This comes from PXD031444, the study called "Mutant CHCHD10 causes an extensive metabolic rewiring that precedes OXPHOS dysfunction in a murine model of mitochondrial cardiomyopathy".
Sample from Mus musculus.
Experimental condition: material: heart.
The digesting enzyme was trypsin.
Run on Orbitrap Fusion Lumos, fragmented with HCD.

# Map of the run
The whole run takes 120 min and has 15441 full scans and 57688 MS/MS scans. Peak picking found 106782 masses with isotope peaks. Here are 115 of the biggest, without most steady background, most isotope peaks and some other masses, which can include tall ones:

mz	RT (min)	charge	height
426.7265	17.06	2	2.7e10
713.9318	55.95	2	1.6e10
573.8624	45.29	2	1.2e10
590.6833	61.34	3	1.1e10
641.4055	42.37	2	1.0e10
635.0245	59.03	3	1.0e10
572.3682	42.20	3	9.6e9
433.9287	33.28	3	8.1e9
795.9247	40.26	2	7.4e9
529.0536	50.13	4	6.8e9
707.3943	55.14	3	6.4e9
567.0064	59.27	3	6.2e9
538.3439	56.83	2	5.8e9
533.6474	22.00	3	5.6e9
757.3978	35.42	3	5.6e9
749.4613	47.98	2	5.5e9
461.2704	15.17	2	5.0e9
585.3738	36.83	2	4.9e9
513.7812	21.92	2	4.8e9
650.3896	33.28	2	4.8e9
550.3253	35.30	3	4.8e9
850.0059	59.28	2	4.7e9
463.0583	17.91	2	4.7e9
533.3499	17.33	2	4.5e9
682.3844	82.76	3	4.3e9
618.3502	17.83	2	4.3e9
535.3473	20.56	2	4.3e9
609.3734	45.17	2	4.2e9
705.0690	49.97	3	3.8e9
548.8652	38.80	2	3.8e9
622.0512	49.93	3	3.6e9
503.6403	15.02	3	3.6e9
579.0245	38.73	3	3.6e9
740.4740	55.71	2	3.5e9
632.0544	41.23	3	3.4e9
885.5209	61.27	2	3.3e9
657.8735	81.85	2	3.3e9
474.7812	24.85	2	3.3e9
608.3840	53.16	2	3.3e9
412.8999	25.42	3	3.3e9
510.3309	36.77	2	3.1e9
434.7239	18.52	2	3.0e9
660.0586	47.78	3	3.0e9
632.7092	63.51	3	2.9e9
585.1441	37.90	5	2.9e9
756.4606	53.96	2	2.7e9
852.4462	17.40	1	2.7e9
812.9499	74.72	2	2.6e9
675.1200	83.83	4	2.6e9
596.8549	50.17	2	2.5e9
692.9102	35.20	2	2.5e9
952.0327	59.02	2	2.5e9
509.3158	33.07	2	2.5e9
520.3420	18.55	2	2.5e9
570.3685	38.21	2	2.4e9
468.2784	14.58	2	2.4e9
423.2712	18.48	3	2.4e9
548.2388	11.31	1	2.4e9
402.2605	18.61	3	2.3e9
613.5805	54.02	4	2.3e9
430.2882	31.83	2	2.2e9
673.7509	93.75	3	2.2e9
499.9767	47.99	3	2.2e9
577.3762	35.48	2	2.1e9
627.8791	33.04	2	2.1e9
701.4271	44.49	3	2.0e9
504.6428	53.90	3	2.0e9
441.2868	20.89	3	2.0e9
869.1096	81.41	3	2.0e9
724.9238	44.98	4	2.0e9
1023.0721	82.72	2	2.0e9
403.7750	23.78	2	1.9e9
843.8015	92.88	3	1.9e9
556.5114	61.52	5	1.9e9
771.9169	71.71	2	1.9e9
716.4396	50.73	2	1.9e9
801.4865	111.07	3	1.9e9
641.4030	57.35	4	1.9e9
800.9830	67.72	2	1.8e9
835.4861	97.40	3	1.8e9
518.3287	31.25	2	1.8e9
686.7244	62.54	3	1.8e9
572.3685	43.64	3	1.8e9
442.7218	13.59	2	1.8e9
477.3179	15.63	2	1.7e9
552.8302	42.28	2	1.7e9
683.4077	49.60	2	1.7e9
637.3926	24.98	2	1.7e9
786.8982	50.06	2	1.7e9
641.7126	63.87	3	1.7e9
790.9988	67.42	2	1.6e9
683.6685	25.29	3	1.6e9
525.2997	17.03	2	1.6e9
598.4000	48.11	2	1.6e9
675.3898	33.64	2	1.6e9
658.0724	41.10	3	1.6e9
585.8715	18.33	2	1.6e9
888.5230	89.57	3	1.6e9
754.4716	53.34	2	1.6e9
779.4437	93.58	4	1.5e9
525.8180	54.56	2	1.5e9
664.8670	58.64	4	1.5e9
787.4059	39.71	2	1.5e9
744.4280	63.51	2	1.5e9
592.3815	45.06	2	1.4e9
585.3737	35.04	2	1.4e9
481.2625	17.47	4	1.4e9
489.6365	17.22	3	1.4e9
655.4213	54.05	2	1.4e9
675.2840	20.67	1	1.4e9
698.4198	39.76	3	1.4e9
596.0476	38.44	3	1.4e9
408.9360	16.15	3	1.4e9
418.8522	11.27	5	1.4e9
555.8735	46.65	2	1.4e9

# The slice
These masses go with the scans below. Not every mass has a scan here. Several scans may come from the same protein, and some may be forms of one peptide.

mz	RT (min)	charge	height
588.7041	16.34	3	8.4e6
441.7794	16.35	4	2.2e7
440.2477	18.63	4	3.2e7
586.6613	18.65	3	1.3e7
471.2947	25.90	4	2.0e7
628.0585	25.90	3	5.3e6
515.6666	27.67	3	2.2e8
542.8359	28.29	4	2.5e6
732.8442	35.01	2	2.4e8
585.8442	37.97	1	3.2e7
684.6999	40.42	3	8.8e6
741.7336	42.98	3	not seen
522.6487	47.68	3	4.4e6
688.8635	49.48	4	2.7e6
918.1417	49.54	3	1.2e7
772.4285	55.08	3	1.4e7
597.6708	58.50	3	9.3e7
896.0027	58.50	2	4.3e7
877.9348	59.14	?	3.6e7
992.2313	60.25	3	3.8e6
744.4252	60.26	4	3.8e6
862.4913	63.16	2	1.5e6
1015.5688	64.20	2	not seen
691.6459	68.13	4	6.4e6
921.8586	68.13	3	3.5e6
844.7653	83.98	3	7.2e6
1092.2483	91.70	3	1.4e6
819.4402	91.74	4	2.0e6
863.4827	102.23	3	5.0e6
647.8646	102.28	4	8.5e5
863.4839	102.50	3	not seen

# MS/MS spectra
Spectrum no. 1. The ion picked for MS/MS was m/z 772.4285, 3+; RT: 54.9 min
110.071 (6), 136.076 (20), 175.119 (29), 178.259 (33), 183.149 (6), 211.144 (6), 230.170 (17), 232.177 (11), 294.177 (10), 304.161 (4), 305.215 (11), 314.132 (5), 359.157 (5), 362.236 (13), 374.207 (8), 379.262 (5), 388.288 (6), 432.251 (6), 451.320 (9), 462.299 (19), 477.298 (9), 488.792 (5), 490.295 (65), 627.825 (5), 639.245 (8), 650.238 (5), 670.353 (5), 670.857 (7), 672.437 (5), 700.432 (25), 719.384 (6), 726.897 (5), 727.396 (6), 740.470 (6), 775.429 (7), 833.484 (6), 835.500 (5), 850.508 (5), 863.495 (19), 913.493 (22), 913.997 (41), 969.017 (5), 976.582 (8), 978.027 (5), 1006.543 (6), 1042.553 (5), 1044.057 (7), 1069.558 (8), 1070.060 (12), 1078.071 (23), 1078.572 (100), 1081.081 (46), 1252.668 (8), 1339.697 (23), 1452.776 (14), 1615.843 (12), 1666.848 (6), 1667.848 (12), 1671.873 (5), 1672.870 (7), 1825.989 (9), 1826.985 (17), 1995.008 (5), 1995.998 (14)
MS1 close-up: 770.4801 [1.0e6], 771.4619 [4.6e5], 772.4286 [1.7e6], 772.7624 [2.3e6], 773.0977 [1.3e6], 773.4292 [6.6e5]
Possible identities:
1) (tmtpro)-GQPLYLSC(cam)ELNK(tmtpro)ER, confident
Source protein: Titin (Ttn, A2ASS6)
Fragment matches: 136.076 = imm(Y), 175.119 = y1, 304.161 = y2, 305.215 = cleaved tag, 362.236 = b1, 374.207 = int PLY, 462.299 = a2, 490.295 = b2, 670.353 = y8^2, 670.857 = y8^2+i, 672.437 = a4, 700.432 = b4, 726.897 = y9^2, 727.396 = y9^2+i, 833.484 = y4-NH3, 835.500 = a5, 850.508 = y4, 863.495 = b5, 913.493 = y12^2, 913.997 = y12^2+i, 969.017 = y13-NH3^2, 976.582 = b6, 1252.668 = y7, 1339.697 = y8, 1452.776 = y9, 1615.843 = y10, 1825.989 = y12, 1826.985 = y12+i

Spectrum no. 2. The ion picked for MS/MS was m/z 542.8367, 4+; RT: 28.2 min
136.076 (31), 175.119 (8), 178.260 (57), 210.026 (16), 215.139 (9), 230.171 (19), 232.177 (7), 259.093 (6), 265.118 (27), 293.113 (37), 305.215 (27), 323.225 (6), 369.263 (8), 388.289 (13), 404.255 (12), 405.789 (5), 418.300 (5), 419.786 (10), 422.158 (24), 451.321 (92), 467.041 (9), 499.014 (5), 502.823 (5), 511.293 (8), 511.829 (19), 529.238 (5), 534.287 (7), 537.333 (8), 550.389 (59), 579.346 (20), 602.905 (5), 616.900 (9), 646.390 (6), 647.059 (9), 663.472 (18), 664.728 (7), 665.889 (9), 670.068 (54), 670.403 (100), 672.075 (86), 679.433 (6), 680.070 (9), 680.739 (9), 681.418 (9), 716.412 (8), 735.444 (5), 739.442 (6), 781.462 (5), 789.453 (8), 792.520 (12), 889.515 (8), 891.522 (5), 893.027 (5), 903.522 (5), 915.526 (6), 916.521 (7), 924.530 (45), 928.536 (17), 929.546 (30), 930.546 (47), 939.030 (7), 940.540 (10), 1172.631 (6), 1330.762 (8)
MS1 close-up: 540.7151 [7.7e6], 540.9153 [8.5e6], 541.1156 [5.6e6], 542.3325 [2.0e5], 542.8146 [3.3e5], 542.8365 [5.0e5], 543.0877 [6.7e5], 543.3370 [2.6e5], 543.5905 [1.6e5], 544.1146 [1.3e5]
Possible identities:
1) (tmtpro)-K(tmtpro)TPSPIEAERK(tmtpro), confident
Source protein: Titin (Ttn, A2ASS6)
Fragment matches: 305.215 = cleaved tag, 369.263 = b1^2, 404.255 = y4^2, 419.786 = b2^2, 451.321 = y1, 502.823 = b4-H2O^2, 511.829 = b4^2, 616.900 = b6^2, 665.889 = y9^2, 681.418 = b7^2, 716.412 = y10^2, 781.462 = b9^2, 1330.762 = y9

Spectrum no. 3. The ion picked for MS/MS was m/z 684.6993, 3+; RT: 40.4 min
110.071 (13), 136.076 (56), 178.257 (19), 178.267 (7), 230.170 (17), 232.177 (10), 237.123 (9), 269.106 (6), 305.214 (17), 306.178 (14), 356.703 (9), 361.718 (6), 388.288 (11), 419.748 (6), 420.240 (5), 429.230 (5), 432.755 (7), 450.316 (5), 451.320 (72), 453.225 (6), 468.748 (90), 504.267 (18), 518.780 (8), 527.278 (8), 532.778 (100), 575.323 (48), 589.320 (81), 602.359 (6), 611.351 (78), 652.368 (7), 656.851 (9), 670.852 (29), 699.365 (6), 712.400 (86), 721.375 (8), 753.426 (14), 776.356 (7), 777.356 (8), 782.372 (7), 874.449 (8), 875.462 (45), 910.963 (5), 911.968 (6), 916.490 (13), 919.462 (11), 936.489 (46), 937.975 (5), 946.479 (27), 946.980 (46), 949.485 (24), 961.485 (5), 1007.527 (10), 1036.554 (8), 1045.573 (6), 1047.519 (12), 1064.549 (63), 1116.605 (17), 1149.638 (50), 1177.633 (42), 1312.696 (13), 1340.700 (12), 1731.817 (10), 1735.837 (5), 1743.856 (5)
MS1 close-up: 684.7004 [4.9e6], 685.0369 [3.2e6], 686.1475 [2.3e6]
Possible identities:
1) (tmtpro)-RASMADAGLYTC(cam)K(tmtpro), confident
Source protein: Titin (Ttn, A2ASS6)
Fragment matches: 136.076 = imm(Y), 305.214 = cleaved tag, 306.178 = y2^2, 356.703 = y3^2, 429.230 = y4-H2O^2, 451.320 = y1, 468.748 = b6^2, 504.267 = b7^2, 532.778 = b8^2, 589.320 = b9^2, 602.359 = b3-NH3, 611.351 = y2, 670.852 = b10^2, 712.400 = y3, 721.375 = b11^2, 875.462 = y4, 919.462 = b6-NH3, 936.489 = b6, 1007.527 = b7, 1036.554 = a8, 1045.573 = y6, 1047.519 = b8-NH3, 1064.549 = b8, 1116.605 = y7, 1149.638 = a9, 1177.633 = b9, 1312.696 = a10, 1340.700 = b10

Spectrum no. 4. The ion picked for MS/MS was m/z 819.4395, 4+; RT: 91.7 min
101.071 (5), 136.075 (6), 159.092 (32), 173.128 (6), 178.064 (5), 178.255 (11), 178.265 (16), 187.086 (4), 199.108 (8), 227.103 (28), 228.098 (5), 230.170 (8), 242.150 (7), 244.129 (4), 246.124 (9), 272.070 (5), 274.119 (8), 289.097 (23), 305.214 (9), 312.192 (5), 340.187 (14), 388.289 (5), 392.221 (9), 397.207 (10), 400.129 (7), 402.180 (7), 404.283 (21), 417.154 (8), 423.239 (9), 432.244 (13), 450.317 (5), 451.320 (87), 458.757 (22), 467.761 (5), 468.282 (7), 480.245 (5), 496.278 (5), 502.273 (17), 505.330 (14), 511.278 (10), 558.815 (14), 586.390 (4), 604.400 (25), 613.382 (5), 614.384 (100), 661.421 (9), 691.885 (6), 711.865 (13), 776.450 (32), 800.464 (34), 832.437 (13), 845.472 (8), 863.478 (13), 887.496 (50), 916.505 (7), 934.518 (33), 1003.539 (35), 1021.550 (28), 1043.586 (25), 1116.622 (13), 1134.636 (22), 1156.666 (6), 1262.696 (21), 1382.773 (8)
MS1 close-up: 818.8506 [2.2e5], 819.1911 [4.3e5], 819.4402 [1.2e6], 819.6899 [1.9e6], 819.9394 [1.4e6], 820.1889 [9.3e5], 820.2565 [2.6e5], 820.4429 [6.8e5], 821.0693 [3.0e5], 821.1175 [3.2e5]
Possible identities:
1) (tmtpro)-VTVGDSASLQC(cam)QLAGTPEIGVSWYK(tmtpro), confident
Source protein: Titin (Ttn, A2ASS6)
Fragment matches: 101.071 = imm(Q), 136.075 = imm(Y), 159.092 = imm(W), 199.108 = int TP, 227.103 = int PE, 242.150 = int LQ, 244.129 = int GVS, 246.124 = int SW-CO, 274.119 = int SW, 289.097 = int QC(cam), 305.214 = cleaved tag, 340.187 = int PEI, 392.221 = y3-NH3^2, 397.207 = int PEIG, 402.180 = int LQC(cam), 404.283 = b1, 417.154 = int QC(cam)Q, 451.320 = y1, 496.278 = int PEIGV, 505.330 = b2, 586.390 = b3-H2O, 604.400 = b3, 614.384 = y2, 661.421 = b4, 691.885 = y9^2, 776.450 = b5, 800.464 = y3, 845.472 = b6-H2O, 863.478 = b6, 887.496 = y4, 916.505 = b7-H2O, 934.518 = b7, 1003.539 = b8-H2O, 1021.550 = b8, 1043.586 = y6, 1116.622 = b9-H2O, 1134.636 = b9, 1156.666 = y7, 1262.696 = b10, 1382.773 = y9

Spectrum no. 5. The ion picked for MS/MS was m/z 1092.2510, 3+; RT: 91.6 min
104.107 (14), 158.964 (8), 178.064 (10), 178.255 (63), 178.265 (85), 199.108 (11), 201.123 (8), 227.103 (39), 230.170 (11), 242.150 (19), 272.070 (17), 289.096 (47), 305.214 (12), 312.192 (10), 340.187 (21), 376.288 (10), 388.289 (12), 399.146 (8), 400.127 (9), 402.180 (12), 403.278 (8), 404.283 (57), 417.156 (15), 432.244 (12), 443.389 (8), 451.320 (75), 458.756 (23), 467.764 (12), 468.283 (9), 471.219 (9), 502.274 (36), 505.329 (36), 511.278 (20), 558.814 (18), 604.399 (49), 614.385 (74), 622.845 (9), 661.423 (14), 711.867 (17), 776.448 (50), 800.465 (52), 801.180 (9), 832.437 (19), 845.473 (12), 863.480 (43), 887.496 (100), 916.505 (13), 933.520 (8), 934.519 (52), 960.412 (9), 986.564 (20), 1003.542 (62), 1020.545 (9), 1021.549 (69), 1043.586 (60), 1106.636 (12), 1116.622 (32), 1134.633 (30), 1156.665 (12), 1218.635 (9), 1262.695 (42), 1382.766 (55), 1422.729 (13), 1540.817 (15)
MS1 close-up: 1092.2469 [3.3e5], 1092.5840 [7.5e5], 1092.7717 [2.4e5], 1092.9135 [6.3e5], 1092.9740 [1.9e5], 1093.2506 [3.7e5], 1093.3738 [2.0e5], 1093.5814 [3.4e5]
Same neutral mass as scan 4, at another charge and at about the same time. Shared peaks include scan 4's b10, y1, y2, y3, y4, y6, y7 and y9.
Possible identities:
1) (tmtpro)-VTVGDSASLQC(cam)QLAGTPEIGVSWYK(tmtpro), confident
Source protein: Titin (Ttn, A2ASS6)
Fragment matches: 199.108 = int TP, 201.123 = int TV, 227.103 = int PE, 242.150 = int LQ, 289.096 = int QC(cam), 305.214 = cleaved tag, 340.187 = int PEI, 376.288 = a1, 402.180 = int LQC(cam), 404.283 = b1, 417.156 = int QC(cam)Q, 451.320 = y1, 505.329 = b2, 604.399 = b3, 614.385 = y2, 661.423 = b4, 776.448 = b5, 800.465 = y3, 845.473 = b6-H2O, 863.480 = b6, 887.496 = y4, 916.505 = b7-H2O, 934.519 = b7, 986.564 = y5, 1003.542 = b8-H2O, 1021.549 = b8, 1043.586 = y6, 1106.636 = a9, 1116.622 = b9-H2O, 1134.633 = b9, 1156.665 = y7, 1262.695 = b10, 1382.766 = y9, 1422.729 = b11

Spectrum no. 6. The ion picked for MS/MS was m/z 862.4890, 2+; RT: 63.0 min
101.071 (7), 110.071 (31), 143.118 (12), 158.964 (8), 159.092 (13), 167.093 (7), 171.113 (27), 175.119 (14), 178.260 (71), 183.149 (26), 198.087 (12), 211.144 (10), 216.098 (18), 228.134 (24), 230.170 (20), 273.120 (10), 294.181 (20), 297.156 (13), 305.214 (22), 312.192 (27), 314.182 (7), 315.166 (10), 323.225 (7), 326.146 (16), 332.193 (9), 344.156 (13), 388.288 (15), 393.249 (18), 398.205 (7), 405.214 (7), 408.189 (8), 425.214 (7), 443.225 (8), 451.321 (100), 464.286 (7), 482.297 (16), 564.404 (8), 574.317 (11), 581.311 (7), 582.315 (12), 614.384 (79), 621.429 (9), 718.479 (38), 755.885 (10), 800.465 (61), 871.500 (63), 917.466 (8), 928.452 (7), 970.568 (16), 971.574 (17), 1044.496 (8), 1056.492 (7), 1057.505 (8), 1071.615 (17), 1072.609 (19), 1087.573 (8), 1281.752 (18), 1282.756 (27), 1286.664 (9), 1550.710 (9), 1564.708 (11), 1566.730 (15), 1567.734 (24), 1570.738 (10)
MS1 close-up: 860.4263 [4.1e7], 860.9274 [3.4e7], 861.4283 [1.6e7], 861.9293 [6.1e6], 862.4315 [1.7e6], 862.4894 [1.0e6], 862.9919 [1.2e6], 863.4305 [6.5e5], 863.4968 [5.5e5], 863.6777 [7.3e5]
Possible identities:
1) VAGSQPITVAWYK(tmtpro), confident
Source protein: Titin (Ttn, A2ASS6)
Fragment matches: 101.071 = imm(Q), 143.118 = a2, 159.092 = imm(W), 171.113 = b2, 198.087 = int AGS-H2O, 216.098 = int AGS, 228.134 = b3, 273.120 = int GSQ, 294.181 = int PIT-H2O, 297.156 = b4-H2O, 305.214 = cleaved tag, 312.192 = int PIT, 315.166 = b4, 344.156 = int AGSQ, 425.214 = b5-H2O, 443.225 = b5, 451.321 = y1, 482.297 = int PITVA, 614.384 = y2, 800.465 = y3, 871.500 = y4, 970.568 = y5, 971.574 = y5+i, 1071.615 = y6, 1072.609 = y6+i, 1281.752 = y8, 1282.756 = y8+i

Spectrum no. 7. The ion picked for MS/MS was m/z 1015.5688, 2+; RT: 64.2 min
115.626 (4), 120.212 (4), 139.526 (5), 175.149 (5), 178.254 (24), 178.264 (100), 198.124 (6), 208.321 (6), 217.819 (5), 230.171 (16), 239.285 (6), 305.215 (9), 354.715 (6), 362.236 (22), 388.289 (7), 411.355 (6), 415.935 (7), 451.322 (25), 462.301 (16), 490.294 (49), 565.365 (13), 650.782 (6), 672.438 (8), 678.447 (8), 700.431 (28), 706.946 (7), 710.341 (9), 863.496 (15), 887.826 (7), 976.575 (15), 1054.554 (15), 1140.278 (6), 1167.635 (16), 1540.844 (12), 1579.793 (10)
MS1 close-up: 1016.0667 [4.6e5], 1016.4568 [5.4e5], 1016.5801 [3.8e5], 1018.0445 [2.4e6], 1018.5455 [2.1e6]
Against scan 1, this peptide measures about 285.14 Da lighter. The peaks in common include that scan's b1, b2, b4, b5 and b6. Moved by the same mass: that scan's y4 to 565.365 (y2 here), y8 to 1054.554 (y6 here), y9 to 1167.635 (y7 here), y12 to 1540.844 (y10 here).
Possible identities:
1) (tmtpro)-GQPLYLSC(cam)ELNK(tmtpro), confident
Source protein: Titin (Ttn, A2ASS6)
Fragment matches: 305.215 = cleaved tag, 362.236 = b1, 451.322 = y1, 462.301 = a2, 490.294 = b2, 565.365 = y2, 672.438 = a4, 678.447 = y3, 700.431 = b4, 863.496 = b5, 976.575 = b6, 1054.554 = y6, 1167.635 = y7, 1540.844 = y10, 1579.793 = b11

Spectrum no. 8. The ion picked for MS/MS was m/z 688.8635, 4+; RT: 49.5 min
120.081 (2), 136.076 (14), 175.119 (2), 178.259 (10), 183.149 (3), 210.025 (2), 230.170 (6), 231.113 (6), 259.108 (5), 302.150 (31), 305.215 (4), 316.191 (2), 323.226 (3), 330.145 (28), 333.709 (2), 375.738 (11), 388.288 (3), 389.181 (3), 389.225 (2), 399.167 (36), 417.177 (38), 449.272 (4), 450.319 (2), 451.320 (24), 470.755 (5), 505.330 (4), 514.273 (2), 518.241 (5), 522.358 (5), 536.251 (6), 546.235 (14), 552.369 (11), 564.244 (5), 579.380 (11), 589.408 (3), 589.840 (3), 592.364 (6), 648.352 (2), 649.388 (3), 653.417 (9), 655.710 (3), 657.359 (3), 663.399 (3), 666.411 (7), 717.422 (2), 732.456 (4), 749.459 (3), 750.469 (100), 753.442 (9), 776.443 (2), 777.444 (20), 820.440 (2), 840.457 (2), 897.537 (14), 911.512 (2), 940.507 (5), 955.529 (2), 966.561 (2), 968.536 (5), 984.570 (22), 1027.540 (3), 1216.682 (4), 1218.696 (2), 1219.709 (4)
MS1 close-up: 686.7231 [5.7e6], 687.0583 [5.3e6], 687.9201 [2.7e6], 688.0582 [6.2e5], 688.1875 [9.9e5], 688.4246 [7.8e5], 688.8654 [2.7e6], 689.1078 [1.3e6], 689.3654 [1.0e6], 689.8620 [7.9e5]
Possible identities:
1) (tmtpro)-SLSGQYSC(cam)TATNPIGSASSGAK(tmtpro), probable
Source protein: Titin (Ttn, A2ASS6)
Fragment matches: 136.076 = imm(Y), 305.215 = cleaved tag, 333.709 = y4^2, 451.320 = y1, 505.330 = b2, 522.358 = y2, 579.380 = y3, 589.840 = y10^2, 592.364 = b3, 649.388 = b4, 666.411 = y4, 753.442 = y5, 777.444 = b5, 911.512 = y7, 940.507 = b6, 968.536 = y8, 1027.540 = b7

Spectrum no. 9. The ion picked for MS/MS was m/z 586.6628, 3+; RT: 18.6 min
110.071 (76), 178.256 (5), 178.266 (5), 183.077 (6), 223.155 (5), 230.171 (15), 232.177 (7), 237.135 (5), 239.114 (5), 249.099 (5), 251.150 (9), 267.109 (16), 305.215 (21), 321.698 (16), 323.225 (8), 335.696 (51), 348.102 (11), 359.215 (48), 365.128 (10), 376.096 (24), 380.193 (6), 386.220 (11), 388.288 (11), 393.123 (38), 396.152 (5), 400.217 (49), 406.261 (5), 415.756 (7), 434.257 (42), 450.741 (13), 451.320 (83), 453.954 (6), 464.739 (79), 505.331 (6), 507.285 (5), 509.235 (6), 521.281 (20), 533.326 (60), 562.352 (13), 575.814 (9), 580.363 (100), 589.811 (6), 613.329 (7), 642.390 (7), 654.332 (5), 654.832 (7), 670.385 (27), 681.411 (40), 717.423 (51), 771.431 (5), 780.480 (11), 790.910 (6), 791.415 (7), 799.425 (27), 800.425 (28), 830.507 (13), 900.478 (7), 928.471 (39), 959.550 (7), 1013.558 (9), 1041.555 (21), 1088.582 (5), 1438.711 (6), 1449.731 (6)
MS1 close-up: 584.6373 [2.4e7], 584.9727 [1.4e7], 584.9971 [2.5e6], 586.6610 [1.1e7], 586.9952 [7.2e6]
Possible identities:
1) (tmtpro)-EVHEELHEK(tmtpro), confident
Source protein: Titin (Ttn, A2ASS6)
Fragment matches: 110.071 = imm(H), 223.155 = int LH-CO, 237.135 = int VH, 239.114 = int HE-CO, 249.099 = int HE-H2O, 251.150 = int LH, 267.109 = int HE, 305.215 = cleaved tag, 335.696 = b3^2, 359.215 = y3^2, 380.193 = int ELH, 396.152 = int HEE, 400.217 = b4^2, 406.261 = a1, 415.756 = y4^2, 434.257 = b1, 451.320 = y1, 464.739 = b5^2, 505.331 = a2, 509.235 = int HEEL, 521.281 = b6^2, 533.326 = b2, 562.352 = y2-H2O, 580.363 = y2, 589.811 = b7^2, 613.329 = y7^2, 642.390 = a3, 654.332 = b8^2, 654.832 = b8^2+i, 670.385 = b3, 717.423 = y3, 771.431 = a4, 799.425 = b4, 800.425 = b4+i, 830.507 = y4, 900.478 = a5, 928.471 = b5, 959.550 = y5, 1013.558 = a6, 1041.555 = b6, 1088.582 = y6

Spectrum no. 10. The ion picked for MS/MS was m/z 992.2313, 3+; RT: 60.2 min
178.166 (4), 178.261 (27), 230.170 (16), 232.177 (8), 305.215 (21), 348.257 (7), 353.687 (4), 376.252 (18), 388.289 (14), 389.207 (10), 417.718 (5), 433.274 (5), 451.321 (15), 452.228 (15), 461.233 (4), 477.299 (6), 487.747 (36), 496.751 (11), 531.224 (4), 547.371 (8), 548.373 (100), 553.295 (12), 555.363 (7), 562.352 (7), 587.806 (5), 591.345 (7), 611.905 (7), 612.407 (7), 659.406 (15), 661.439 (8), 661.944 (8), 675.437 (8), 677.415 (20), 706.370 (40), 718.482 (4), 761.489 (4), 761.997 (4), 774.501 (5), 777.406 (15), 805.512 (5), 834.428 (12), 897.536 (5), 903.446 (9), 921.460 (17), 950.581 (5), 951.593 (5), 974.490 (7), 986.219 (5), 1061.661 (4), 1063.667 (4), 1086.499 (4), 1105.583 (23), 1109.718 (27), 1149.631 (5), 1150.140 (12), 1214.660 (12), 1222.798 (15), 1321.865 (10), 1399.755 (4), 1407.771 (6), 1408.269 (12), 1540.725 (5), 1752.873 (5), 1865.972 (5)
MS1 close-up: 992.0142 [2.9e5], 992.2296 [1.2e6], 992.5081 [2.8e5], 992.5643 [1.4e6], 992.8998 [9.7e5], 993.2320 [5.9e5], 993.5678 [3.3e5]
Possible identities:
1) (tmtpro)-ATNDAGSALC(cam)TSSIVIK(tmtpro)EPK(tmtpro), confident
Source protein: Titin (Ttn, A2ASS6)
Fragment matches: 305.215 = cleaved tag, 348.257 = a1, 376.252 = b1, 451.321 = y1, 477.299 = b2, 548.373 = y2, 555.363 = y4^2, 562.352 = int K(tmtpro)E, 591.345 = b3, 611.905 = y5^2, 612.407 = y5^2+i, 659.406 = y3-H2O, 661.439 = y6^2, 661.944 = y6^2+i, 675.437 = int IK(tmtpro)E, 677.415 = y3, 706.370 = b4, 774.501 = int VIK(tmtpro)E, 777.406 = b5, 834.428 = b6, 903.446 = b7-H2O, 921.460 = b7, 974.490 = b8-H2O, 986.219 = p-H2O^3, 1105.583 = b9, 1109.718 = y4, 1149.631 = b17^2, 1150.140 = b17^2+i, 1222.798 = y5, 1321.865 = y6, 1540.725 = b13, 1752.873 = b15, 1865.972 = b16

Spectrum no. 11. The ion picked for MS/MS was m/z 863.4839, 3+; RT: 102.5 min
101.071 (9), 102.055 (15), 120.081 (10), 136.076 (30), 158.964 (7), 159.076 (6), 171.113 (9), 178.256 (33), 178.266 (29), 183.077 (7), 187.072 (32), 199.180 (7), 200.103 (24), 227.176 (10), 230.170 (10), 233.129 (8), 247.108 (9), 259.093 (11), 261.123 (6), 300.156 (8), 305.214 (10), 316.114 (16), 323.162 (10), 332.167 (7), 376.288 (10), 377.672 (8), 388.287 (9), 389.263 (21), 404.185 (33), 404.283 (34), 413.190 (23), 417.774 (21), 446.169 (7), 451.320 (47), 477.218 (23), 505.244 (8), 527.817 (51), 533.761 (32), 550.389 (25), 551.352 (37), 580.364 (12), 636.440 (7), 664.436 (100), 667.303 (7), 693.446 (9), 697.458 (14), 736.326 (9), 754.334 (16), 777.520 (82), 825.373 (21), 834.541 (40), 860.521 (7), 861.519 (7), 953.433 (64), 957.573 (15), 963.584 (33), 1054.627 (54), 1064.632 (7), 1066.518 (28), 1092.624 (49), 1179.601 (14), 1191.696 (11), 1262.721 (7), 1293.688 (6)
Possible identities:
1) (tmtpro)-DSC(cam)SAQILILEPPYFVK(tmtpro), confident
Source protein: Titin (Ttn, A2ASS6)
Fragment matches: 101.071 = imm(Q), 102.055 = imm(E), 120.081 = imm(F), 136.076 = imm(Y), 305.214 = cleaved tag, 451.320 = y1, 505.244 = int PPYF, 527.817 = y6^2, 550.389 = y2, 667.303 = b3, 697.458 = y3, 736.326 = b4-H2O, 754.334 = b4, 825.373 = b5, 860.521 = y4, 861.519 = y4+i, 953.433 = b6, 957.573 = y5, 1054.627 = y6, 1066.518 = b7, 1179.601 = b8

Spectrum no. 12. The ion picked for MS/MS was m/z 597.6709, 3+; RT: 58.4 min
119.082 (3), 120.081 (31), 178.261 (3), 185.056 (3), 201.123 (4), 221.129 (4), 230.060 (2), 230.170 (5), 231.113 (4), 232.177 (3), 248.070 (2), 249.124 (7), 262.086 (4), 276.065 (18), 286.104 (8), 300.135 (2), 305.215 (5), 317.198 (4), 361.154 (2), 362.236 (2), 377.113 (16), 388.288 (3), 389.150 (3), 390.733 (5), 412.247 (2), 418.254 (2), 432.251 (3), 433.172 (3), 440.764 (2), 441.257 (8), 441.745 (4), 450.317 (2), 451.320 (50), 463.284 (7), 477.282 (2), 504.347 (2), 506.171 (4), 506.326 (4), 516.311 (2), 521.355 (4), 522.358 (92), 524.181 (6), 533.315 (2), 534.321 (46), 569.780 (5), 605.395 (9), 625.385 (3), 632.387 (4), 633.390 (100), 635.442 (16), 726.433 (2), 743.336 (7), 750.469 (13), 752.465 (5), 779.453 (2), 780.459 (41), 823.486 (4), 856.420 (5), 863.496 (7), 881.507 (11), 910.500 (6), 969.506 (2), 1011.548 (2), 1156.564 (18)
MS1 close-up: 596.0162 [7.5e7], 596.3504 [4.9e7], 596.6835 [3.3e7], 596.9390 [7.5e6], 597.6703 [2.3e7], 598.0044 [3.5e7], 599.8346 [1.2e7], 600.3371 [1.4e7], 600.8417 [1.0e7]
Possible identities:
1) (tmtpro)-GTAVFTC(cam)DIAK(tmtpro), confident
Source protein: Titin (Ttn, A2ASS6)
Fragment matches: 120.081 = imm(F), 221.129 = int FT-CO, 231.113 = int FT-H2O, 248.070 = int C(cam)D-CO, 249.124 = int FT, 262.086 = int TC(cam), 276.065 = int C(cam)D, 305.215 = cleaved tag, 362.236 = b1, 377.113 = int TC(cam)D, 389.150 = int C(cam)DI, 451.320 = y1, 463.284 = b2, 504.347 = y2-H2O, 506.326 = a3, 516.311 = b3-H2O, 522.358 = y2, 524.181 = int FTC(cam)D, 534.321 = b3, 605.395 = a4, 633.390 = b4, 635.442 = y3, 750.469 = y4, 752.465 = a5, 780.459 = b5, 863.496 = b6-H2O, 881.507 = b6, 910.500 = y5, 1011.548 = y6, 1156.564 = b8

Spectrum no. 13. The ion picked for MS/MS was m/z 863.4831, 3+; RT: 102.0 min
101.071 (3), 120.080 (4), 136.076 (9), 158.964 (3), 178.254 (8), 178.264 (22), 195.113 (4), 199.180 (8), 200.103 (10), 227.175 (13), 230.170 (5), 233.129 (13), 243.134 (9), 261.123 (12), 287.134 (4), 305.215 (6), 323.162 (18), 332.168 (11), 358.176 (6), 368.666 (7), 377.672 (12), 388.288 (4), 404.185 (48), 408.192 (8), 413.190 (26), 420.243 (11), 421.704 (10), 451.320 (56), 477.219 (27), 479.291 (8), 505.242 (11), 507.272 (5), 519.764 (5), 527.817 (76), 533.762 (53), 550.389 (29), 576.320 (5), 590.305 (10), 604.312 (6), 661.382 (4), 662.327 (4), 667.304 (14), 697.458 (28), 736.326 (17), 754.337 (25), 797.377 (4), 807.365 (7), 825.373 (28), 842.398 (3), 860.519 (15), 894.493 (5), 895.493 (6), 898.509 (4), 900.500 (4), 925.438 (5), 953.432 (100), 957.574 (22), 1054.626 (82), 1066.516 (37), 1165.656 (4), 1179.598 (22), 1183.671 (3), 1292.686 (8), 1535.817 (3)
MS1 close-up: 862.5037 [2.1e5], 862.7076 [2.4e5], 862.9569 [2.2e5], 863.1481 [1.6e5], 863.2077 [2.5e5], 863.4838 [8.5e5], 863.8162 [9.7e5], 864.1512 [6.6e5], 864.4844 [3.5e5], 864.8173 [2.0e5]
Same precursor as scan 11. Recurring here: that scan's b8, y1, y2, y3, y4, y5, y6 and y6^2.
Possible identities:
1) (tmtpro)-DSC(cam)SAQILILEPPYFVK(tmtpro), confident
Source protein: Titin (Ttn, A2ASS6)
Fragment matches: 101.071 = imm(Q), 120.080 = imm(F), 136.076 = imm(Y), 195.113 = int PP, 199.180 = int IL-CO, 200.103 = int AQ, 227.175 = int IL, 233.129 = int PY-CO, 243.134 = int LE, 261.123 = int PY, 287.134 = int SAQ, 305.215 = cleaved tag, 358.176 = int PPY, 408.192 = int PYF, 420.243 = b1, 451.320 = y1, 479.291 = y5^2, 505.242 = int PPYF, 507.272 = b2, 527.817 = y6^2, 550.389 = y2, 604.312 = int PPYFV, 667.304 = b3, 697.458 = y3, 736.326 = b4-H2O, 754.337 = b4, 797.377 = a5, 807.365 = b5-H2O, 825.373 = b5, 860.519 = y4, 925.438 = a6, 953.432 = b6, 957.574 = y5, 1054.626 = y6, 1066.516 = b7, 1165.656 = y7-H2O, 1179.598 = b8, 1183.671 = y7, 1292.686 = b9

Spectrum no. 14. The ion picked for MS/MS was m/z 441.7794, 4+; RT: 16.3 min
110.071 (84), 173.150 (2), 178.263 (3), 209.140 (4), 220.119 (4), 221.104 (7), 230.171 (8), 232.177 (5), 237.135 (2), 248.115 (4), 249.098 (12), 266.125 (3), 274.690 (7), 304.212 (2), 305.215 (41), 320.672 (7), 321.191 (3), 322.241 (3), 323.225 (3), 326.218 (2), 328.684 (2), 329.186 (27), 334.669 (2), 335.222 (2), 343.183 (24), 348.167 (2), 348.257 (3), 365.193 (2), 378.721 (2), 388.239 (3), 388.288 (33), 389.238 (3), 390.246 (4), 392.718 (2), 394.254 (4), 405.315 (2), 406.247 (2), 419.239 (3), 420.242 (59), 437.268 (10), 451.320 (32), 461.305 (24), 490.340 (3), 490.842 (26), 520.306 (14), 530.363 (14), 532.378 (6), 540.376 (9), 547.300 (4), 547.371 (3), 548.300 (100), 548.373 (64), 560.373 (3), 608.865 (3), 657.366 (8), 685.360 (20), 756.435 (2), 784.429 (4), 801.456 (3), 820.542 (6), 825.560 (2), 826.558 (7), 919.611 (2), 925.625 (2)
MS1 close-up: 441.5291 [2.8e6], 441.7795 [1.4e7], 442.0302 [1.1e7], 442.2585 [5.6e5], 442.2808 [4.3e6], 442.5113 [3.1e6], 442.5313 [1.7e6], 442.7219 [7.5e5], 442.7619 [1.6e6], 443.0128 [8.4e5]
Possible identities:
1) (tmtpro)-DQHVK(tmtpro)PK(tmtpro), confident
Source protein: Titin (Ttn, A2ASS6)
Fragment matches: 110.071 = imm(H), 209.140 = int HV-CO, 237.135 = int HV, 266.125 = int QH, 274.690 = y2^2, 305.215 = cleaved tag, 334.669 = b3-NH3^2, 343.183 = b3^2, 365.193 = int QHV, 392.718 = b4^2, 406.247 = b5^3, 420.242 = b1, 451.320 = y1, 490.842 = y3^2, 520.306 = a2, 530.363 = y2-H2O, 532.378 = int VK(tmtpro), 540.376 = y4^2, 548.300 = b2, 548.373 = y2, 608.865 = b5^2, 657.366 = a3, 685.360 = b3, 756.435 = a4, 784.429 = b4

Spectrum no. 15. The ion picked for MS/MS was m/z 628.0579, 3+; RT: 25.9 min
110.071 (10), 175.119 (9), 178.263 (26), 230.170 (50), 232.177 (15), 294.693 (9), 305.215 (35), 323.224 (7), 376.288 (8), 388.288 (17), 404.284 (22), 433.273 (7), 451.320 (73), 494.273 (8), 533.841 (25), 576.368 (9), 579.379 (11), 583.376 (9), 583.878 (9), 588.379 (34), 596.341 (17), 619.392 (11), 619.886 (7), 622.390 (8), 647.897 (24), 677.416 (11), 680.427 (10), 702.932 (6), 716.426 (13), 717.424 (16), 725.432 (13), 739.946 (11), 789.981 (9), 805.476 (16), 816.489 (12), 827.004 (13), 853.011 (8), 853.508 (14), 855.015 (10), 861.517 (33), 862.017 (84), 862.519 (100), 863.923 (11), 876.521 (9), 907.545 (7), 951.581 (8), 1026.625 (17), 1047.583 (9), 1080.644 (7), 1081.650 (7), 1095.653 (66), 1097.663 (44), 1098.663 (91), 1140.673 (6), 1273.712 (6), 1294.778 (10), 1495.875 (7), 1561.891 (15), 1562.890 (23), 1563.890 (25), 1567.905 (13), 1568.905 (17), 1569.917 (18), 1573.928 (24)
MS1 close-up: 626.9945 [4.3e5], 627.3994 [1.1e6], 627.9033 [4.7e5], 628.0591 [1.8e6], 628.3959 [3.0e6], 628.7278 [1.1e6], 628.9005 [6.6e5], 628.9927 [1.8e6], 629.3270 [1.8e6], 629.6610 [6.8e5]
Possible identities:
1) (tmtpro)-VK(tmtpro)TEVEHK(tmtpro), confident
Source protein: Titin (Ttn, A2ASS6)
Fragment matches: 110.071 = imm(H), 294.693 = y2^2, 305.215 = cleaved tag, 376.288 = a1, 404.284 = b1, 451.320 = y1, 533.841 = b4^2, 583.376 = b5^2, 583.878 = b5^2+i, 588.379 = y2, 647.897 = b6^2, 716.426 = b7^2, 717.424 = y3, 739.946 = y7^2, 816.489 = y4, 1294.778 = b6

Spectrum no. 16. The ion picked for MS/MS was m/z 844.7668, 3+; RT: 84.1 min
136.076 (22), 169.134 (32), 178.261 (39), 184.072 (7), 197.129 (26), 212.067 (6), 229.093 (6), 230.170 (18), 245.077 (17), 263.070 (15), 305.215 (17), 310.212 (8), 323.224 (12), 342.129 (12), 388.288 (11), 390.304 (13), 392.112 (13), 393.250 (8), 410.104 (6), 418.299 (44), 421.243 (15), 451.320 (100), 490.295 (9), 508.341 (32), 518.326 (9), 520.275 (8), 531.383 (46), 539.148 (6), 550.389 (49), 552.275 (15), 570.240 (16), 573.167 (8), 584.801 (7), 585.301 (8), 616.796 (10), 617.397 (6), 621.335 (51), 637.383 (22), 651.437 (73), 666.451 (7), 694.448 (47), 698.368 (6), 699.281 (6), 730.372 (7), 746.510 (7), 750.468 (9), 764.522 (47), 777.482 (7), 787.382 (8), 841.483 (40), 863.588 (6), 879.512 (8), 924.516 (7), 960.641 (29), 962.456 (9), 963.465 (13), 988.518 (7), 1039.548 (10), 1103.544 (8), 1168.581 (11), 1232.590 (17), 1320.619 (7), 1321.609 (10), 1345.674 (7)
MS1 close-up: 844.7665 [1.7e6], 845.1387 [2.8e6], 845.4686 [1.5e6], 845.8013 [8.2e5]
Possible identities:
1) (tmtpro)-NAMPEDIDEYAVEIEGK(tmtpro) via the M+1 peak, confident
Source protein: Titin (Ttn, A2ASS6)
Fragment matches: 136.076 = imm(Y), 305.215 = cleaved tag, 342.129 = int PED, 451.320 = y1, 490.295 = b2, 508.341 = y2, 570.240 = int PEDID, 621.335 = b3, 637.383 = y3, 699.281 = int PEDIDE, 750.468 = y4, 879.512 = y5, 962.456 = b6, 963.465 = b6+i

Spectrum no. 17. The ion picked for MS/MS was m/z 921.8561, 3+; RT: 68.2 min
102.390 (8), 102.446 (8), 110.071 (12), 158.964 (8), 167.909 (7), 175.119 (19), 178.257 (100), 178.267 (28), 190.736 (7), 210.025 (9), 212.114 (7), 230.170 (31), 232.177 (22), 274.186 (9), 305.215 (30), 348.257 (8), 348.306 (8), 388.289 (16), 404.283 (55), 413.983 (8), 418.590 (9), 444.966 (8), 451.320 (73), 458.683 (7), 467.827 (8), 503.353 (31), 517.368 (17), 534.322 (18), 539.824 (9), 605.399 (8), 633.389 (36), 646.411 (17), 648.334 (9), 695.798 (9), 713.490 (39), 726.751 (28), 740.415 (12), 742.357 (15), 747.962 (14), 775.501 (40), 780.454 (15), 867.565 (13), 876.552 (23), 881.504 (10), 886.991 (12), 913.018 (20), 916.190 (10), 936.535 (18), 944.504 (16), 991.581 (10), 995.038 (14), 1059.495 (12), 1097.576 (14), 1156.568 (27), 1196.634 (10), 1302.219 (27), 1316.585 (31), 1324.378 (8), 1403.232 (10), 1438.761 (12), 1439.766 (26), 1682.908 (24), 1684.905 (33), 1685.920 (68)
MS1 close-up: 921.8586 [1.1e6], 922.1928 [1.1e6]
Compared with scan 12, the neutral mass is about 972.56 Da heavier. Recurring here: scan 12's b3, b4, b5, b6, b8 and y1.
Possible identities:
1) (tmtpro)-GTAVFTC(cam)DIAK(tmtpro)DTPNIK(tmtpro), confident
Source protein: Titin (Ttn, A2ASS6)
Fragment matches: 305.215 = cleaved tag, 451.320 = y1, 534.322 = b3, 605.399 = a4, 633.389 = b4, 747.962 = y8^2, 775.501 = y4, 780.454 = b5, 876.552 = y5, 881.504 = b6, 886.991 = b11^2, 916.190 = p-NH3^3, 944.504 = b12^2, 991.581 = y6, 995.038 = b13^2, 1156.568 = b8

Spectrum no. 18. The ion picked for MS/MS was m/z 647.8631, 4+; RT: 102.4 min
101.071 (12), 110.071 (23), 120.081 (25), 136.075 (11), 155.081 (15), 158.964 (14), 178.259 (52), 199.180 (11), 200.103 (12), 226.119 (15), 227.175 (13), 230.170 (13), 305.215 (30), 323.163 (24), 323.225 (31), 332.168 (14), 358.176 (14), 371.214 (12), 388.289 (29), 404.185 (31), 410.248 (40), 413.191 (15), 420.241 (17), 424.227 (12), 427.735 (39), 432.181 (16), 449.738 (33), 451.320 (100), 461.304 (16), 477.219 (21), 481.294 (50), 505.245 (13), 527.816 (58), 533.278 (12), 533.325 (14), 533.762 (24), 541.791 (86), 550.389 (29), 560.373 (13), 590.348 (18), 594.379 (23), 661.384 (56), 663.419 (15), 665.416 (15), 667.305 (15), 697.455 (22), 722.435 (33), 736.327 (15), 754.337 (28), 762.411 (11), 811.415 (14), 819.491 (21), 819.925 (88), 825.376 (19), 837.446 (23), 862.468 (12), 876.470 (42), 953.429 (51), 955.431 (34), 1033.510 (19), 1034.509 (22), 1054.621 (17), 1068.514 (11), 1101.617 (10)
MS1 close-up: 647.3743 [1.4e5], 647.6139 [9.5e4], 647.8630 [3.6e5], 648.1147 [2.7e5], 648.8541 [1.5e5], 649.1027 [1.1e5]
Same neutral mass as scan 13, in a different charge state and at about the same time. The peaks in common include scan 13's b4, b5, b6, y1, y2, y3, y6 and y6^2.
Possible identities:
1) (tmtpro)-DSC(cam)SAQILILEPPYFVK(tmtpro), confident
Source protein: Titin (Ttn, A2ASS6)
Fragment matches: 101.071 = imm(Q), 120.081 = imm(F), 136.075 = imm(Y), 305.215 = cleaved tag, 358.176 = int PPY, 420.241 = b1, 451.320 = y1, 505.245 = int PPYF, 527.816 = y6^2, 550.389 = y2, 667.305 = b3, 697.455 = y3, 736.327 = b4-H2O, 754.337 = b4, 825.376 = b5, 953.429 = b6, 1054.621 = y6

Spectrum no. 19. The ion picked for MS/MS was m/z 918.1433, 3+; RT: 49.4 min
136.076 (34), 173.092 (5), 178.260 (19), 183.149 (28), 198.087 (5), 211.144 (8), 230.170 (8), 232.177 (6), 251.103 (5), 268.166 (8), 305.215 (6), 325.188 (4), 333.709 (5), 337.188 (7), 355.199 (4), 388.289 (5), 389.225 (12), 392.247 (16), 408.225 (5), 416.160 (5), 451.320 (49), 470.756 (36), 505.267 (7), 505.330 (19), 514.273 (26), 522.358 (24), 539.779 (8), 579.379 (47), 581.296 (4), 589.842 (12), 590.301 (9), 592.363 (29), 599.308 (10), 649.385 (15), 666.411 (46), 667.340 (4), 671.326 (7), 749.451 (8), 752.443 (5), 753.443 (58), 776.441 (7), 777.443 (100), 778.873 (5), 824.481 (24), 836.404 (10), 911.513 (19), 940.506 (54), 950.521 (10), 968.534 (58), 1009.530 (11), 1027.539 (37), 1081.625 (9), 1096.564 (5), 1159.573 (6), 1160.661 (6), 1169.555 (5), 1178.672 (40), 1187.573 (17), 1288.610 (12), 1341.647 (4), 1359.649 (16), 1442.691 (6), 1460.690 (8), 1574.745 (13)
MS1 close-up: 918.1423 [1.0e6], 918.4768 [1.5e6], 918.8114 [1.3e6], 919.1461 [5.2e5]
The same neutral mass as scan 8, at another charge and at about the same time. The peaks in common include scan 8's y2, y3, y4, y4^2, y5, y7, y8 and y10^2.
Possible identities:
1) (tmtpro)-SLSGQYSC(cam)TATNPIGSASSGAK(tmtpro), confident
Source protein: Titin (Ttn, A2ASS6)
Fragment matches: 136.076 = imm(Y), 173.092 = int TA, 183.149 = int PI-CO, 211.144 = int PI, 251.103 = int YS, 268.166 = int PIG, 305.215 = cleaved tag, 325.188 = int NPI, 333.709 = y4^2, 355.199 = int PIGS, 392.247 = b1, 451.320 = y1, 505.330 = b2, 522.358 = y2, 579.379 = y3, 589.842 = y10^2, 592.363 = b3, 649.385 = b4, 666.411 = y4, 749.451 = a5, 753.443 = y5, 777.443 = b5, 824.481 = y6, 911.513 = y7, 940.506 = b6, 950.521 = y8-H2O, 968.534 = y8, 1009.530 = b7-H2O, 1027.539 = b7, 1081.625 = y9, 1159.573 = a8, 1160.661 = y10-H2O, 1169.555 = b8-H2O, 1178.672 = y10, 1187.573 = b8, 1288.610 = b9, 1341.647 = b10-H2O, 1359.649 = b10, 1442.691 = b11-H2O, 1460.690 = b11, 1574.745 = b12

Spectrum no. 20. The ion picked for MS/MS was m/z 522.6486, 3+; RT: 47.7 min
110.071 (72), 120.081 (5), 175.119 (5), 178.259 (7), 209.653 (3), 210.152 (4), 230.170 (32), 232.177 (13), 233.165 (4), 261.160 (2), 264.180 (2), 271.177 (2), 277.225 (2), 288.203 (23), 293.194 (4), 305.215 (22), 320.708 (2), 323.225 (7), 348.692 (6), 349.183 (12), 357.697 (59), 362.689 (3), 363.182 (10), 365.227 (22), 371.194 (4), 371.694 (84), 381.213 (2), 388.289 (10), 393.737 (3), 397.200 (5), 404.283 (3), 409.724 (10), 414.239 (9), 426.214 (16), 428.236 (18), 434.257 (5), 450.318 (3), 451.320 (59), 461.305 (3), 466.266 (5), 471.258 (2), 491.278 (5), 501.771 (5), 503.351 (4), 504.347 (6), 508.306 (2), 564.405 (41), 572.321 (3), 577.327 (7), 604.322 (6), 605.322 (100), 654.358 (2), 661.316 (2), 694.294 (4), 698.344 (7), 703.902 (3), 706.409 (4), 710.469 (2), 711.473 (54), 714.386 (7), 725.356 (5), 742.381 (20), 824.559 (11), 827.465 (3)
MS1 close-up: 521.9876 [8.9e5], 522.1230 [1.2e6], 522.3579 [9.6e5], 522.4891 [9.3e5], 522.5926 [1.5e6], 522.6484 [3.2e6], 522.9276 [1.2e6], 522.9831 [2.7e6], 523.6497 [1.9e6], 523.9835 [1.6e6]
Possible identities:
1) (tmtpro)-EGNHLFLK(tmtpro), confident
Source protein: Titin (Ttn, A2ASS6)
Fragment matches: 110.071 = imm(H), 120.081 = imm(F), 233.165 = int LF-CO, 261.160 = int LF, 305.215 = cleaved tag, 362.689 = b4-H2O^2, 363.182 = b4-NH3^2, 371.694 = b4^2, 428.236 = b5^2, 434.257 = b1, 451.320 = y1, 491.278 = b2, 501.771 = b6^2, 564.405 = y2, 577.327 = a3, 605.322 = b3, 711.473 = y3, 714.386 = a4, 725.356 = b4-NH3, 742.381 = b4, 824.559 = y4

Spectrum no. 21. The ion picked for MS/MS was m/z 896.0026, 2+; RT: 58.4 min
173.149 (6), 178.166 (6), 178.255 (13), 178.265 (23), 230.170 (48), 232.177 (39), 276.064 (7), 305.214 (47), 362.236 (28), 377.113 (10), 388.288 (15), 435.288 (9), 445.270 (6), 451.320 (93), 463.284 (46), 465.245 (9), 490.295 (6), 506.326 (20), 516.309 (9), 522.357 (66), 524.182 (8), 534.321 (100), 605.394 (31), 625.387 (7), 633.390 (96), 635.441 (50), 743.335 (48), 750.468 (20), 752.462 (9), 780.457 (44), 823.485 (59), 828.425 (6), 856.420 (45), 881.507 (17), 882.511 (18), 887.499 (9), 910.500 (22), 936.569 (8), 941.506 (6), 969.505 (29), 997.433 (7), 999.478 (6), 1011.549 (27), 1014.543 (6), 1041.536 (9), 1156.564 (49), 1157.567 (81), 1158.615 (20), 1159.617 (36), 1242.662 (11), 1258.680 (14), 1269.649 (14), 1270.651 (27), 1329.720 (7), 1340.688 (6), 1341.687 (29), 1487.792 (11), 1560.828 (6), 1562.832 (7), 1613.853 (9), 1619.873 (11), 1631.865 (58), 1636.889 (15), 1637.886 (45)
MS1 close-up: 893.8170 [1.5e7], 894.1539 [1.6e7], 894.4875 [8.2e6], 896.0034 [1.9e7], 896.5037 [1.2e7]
The same neutral mass as scan 12, at another charge and at about the same time. The peaks in common include scan 12's b6, b8, y1, y2, y3, y4, y5 and y6.
Possible identities:
1) (tmtpro)-GTAVFTC(cam)DIAK(tmtpro), confident
Source protein: Titin (Ttn, A2ASS6)
Fragment matches: 276.064 = int C(cam)D, 305.214 = cleaved tag, 362.236 = b1, 377.113 = int TC(cam)D, 435.288 = a2, 445.270 = b2-H2O, 451.320 = y1, 463.284 = b2, 506.326 = a3, 516.309 = b3-H2O, 522.357 = y2, 524.182 = int FTC(cam)D, 534.321 = b3, 605.394 = a4, 633.390 = b4, 635.441 = y3, 750.468 = y4, 752.462 = a5, 780.457 = b5, 881.507 = b6, 882.511 = b6+i, 910.500 = y5, 1011.549 = y6, 1041.536 = b7, 1156.564 = b8, 1158.615 = y7, 1269.649 = b9, 1340.688 = b10

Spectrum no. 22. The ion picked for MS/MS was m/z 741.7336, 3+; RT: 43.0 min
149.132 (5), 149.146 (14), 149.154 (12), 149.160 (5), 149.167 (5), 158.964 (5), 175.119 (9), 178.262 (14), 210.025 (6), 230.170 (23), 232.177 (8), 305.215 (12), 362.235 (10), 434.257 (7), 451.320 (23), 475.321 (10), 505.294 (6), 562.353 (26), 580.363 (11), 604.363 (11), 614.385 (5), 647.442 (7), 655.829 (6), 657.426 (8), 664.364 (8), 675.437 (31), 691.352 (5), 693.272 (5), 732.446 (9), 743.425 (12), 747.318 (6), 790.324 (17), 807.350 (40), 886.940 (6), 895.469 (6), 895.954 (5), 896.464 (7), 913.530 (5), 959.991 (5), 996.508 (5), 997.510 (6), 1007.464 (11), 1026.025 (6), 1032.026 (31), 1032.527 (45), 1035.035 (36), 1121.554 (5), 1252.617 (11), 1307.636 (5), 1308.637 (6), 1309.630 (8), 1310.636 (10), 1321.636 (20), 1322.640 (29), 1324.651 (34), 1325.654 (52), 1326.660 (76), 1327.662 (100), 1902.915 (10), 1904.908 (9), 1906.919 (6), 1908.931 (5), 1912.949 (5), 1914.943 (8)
Possible identities:
1) (tmtpro)-EAVYEREEAVYEK(tmtpro), confident
Source protein: Titin (Ttn, A2ASS6)
Fragment matches: 305.215 = cleaved tag, 434.257 = b1, 451.320 = y1, 505.294 = b2, 562.353 = y2-H2O, 580.363 = y2, 604.363 = b3, 655.829 = b8^2, 664.364 = y8^2, 691.352 = b9^2, 743.425 = y3, 886.940 = b12^2, 895.469 = y12^2, 896.464 = b5, 913.530 = y5

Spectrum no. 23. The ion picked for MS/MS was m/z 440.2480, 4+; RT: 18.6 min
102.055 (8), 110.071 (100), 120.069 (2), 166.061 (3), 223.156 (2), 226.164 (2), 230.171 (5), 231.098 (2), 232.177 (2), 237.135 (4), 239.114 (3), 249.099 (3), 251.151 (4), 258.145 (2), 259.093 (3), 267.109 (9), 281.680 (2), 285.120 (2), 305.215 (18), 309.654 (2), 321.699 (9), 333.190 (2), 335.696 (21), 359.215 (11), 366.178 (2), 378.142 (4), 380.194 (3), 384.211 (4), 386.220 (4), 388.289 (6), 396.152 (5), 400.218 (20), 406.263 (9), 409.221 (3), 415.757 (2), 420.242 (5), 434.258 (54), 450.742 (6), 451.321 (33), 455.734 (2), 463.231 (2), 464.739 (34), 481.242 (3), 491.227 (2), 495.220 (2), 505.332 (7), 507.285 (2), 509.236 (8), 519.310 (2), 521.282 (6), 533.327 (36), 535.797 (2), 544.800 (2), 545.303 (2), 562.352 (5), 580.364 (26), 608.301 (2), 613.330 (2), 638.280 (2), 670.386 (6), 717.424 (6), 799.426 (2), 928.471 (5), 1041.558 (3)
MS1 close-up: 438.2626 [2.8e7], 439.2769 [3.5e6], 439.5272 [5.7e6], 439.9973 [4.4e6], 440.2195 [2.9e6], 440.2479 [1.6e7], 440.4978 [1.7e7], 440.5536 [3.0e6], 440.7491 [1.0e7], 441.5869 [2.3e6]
The same neutral mass as scan 9, at another charge and at about the same time. Recurring here: scan 9's b6, b6^2, y1, y2, y3, y3^2, y4^2 and y7^2.
Possible identities:
1) (tmtpro)-EVHEELHEK(tmtpro), confident
Source protein: Titin (Ttn, A2ASS6)
Fragment matches: 102.055 = imm(E), 110.071 = imm(H), 223.156 = int LH-CO, 226.164 = y1^2, 231.098 = int EE-CO, 237.135 = int VH, 239.114 = int HE-CO, 249.099 = int HE-H2O, 251.151 = int LH, 259.093 = int EE, 267.109 = int HE, 281.680 = y2-H2O^2, 305.215 = cleaved tag, 335.696 = b3^2, 359.215 = y3^2, 366.178 = int VHE, 378.142 = int HEE-H2O, 380.194 = int ELH, 396.152 = int HEE, 400.218 = b4^2, 406.263 = a1, 409.221 = y7^3, 415.757 = y4^2, 434.258 = b1, 451.321 = y1, 455.734 = b5-H2O^2, 464.739 = b5^2, 495.220 = int VHEE, 505.332 = a2, 509.236 = int HEEL, 521.282 = b6^2, 533.327 = b2, 535.797 = y6-H2O^2, 544.800 = y6^2, 545.303 = y6^2+i, 562.352 = y2-H2O, 580.364 = y2, 613.330 = y7^2, 670.386 = b3, 717.424 = y3, 799.426 = b4, 928.471 = b5, 1041.558 = b6

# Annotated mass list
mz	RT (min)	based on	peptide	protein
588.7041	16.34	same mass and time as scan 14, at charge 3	(tmtpro)-DQHVK(tmtpro)PK(tmtpro)	Ttn
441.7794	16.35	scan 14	(tmtpro)-DQHVK(tmtpro)PK(tmtpro)	Ttn
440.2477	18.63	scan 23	(tmtpro)-EVHEELHEK(tmtpro)	Ttn
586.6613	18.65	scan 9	(tmtpro)-EVHEELHEK(tmtpro)	Ttn
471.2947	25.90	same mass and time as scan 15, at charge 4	(tmtpro)-VK(tmtpro)TEVEHK(tmtpro)	Ttn
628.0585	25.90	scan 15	(tmtpro)-VK(tmtpro)TEVEHK(tmtpro)	Ttn
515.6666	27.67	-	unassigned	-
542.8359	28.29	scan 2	(tmtpro)-K(tmtpro)TPSPIEAERK(tmtpro)	Ttn
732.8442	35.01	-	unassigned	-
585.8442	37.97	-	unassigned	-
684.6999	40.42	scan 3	(tmtpro)-RASMADAGLYTC(cam)K(tmtpro)	Ttn
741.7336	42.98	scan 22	(tmtpro)-EAVYEREEAVYEK(tmtpro)	Ttn
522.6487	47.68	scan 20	(tmtpro)-EGNHLFLK(tmtpro)	Ttn
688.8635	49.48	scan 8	(tmtpro)-SLSGQYSC(cam)TATNPIGSASSGAK(tmtpro)	Ttn
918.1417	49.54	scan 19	(tmtpro)-SLSGQYSC(cam)TATNPIGSASSGAK(tmtpro)	Ttn
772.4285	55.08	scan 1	(tmtpro)-GQPLYLSC(cam)ELNK(tmtpro)ER	Ttn
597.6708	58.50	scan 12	(tmtpro)-GTAVFTC(cam)DIAK(tmtpro)	Ttn
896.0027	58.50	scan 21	(tmtpro)-GTAVFTC(cam)DIAK(tmtpro)	Ttn
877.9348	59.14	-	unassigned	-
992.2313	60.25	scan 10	(tmtpro)-ATNDAGSALC(cam)TSSIVIK(tmtpro)EPK(tmtpro)	Ttn
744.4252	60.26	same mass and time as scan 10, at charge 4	(tmtpro)-ATNDAGSALC(cam)TSSIVIK(tmtpro)EPK(tmtpro)	Ttn
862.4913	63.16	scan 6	VAGSQPITVAWYK(tmtpro)	Ttn
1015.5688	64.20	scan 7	(tmtpro)-GQPLYLSC(cam)ELNK(tmtpro)	Ttn
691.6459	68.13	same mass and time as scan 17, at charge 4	(tmtpro)-GTAVFTC(cam)DIAK(tmtpro)DTPNIK(tmtpro)	Ttn
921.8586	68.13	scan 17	(tmtpro)-GTAVFTC(cam)DIAK(tmtpro)DTPNIK(tmtpro)	Ttn
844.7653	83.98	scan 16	(tmtpro)-NAMPEDIDEYAVEIEGK(tmtpro) via the M+1 peak	Ttn
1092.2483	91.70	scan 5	(tmtpro)-VTVGDSASLQC(cam)QLAGTPEIGVSWYK(tmtpro)	Ttn
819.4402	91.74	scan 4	(tmtpro)-VTVGDSASLQC(cam)QLAGTPEIGVSWYK(tmtpro)	Ttn
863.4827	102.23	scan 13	(tmtpro)-DSC(cam)SAQILILEPPYFVK(tmtpro)	Ttn
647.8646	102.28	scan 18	(tmtpro)-DSC(cam)SAQILILEPPYFVK(tmtpro)	Ttn
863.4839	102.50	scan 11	(tmtpro)-DSC(cam)SAQILILEPPYFVK(tmtpro)	Ttn

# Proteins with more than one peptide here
- Scans 1, 2, 3, 4, 5, 6, 7, 8, 9, 10, 11, 12, 13, 14, 15, 16, 17, 18, 19, 20, 21, 22 and 23: 17 peptides of Titin (Ttn, A2ASS6). These scans cover residues 8837-8853, 8860-8884, 9010-9031, 9161-9173, 9199-9231, 9678-9685, 9941-9953, 10042-10050, 12868-12878, 13016-13029, 13103-13126, 13147-13154 and 13157-13173 of its 35213 residues.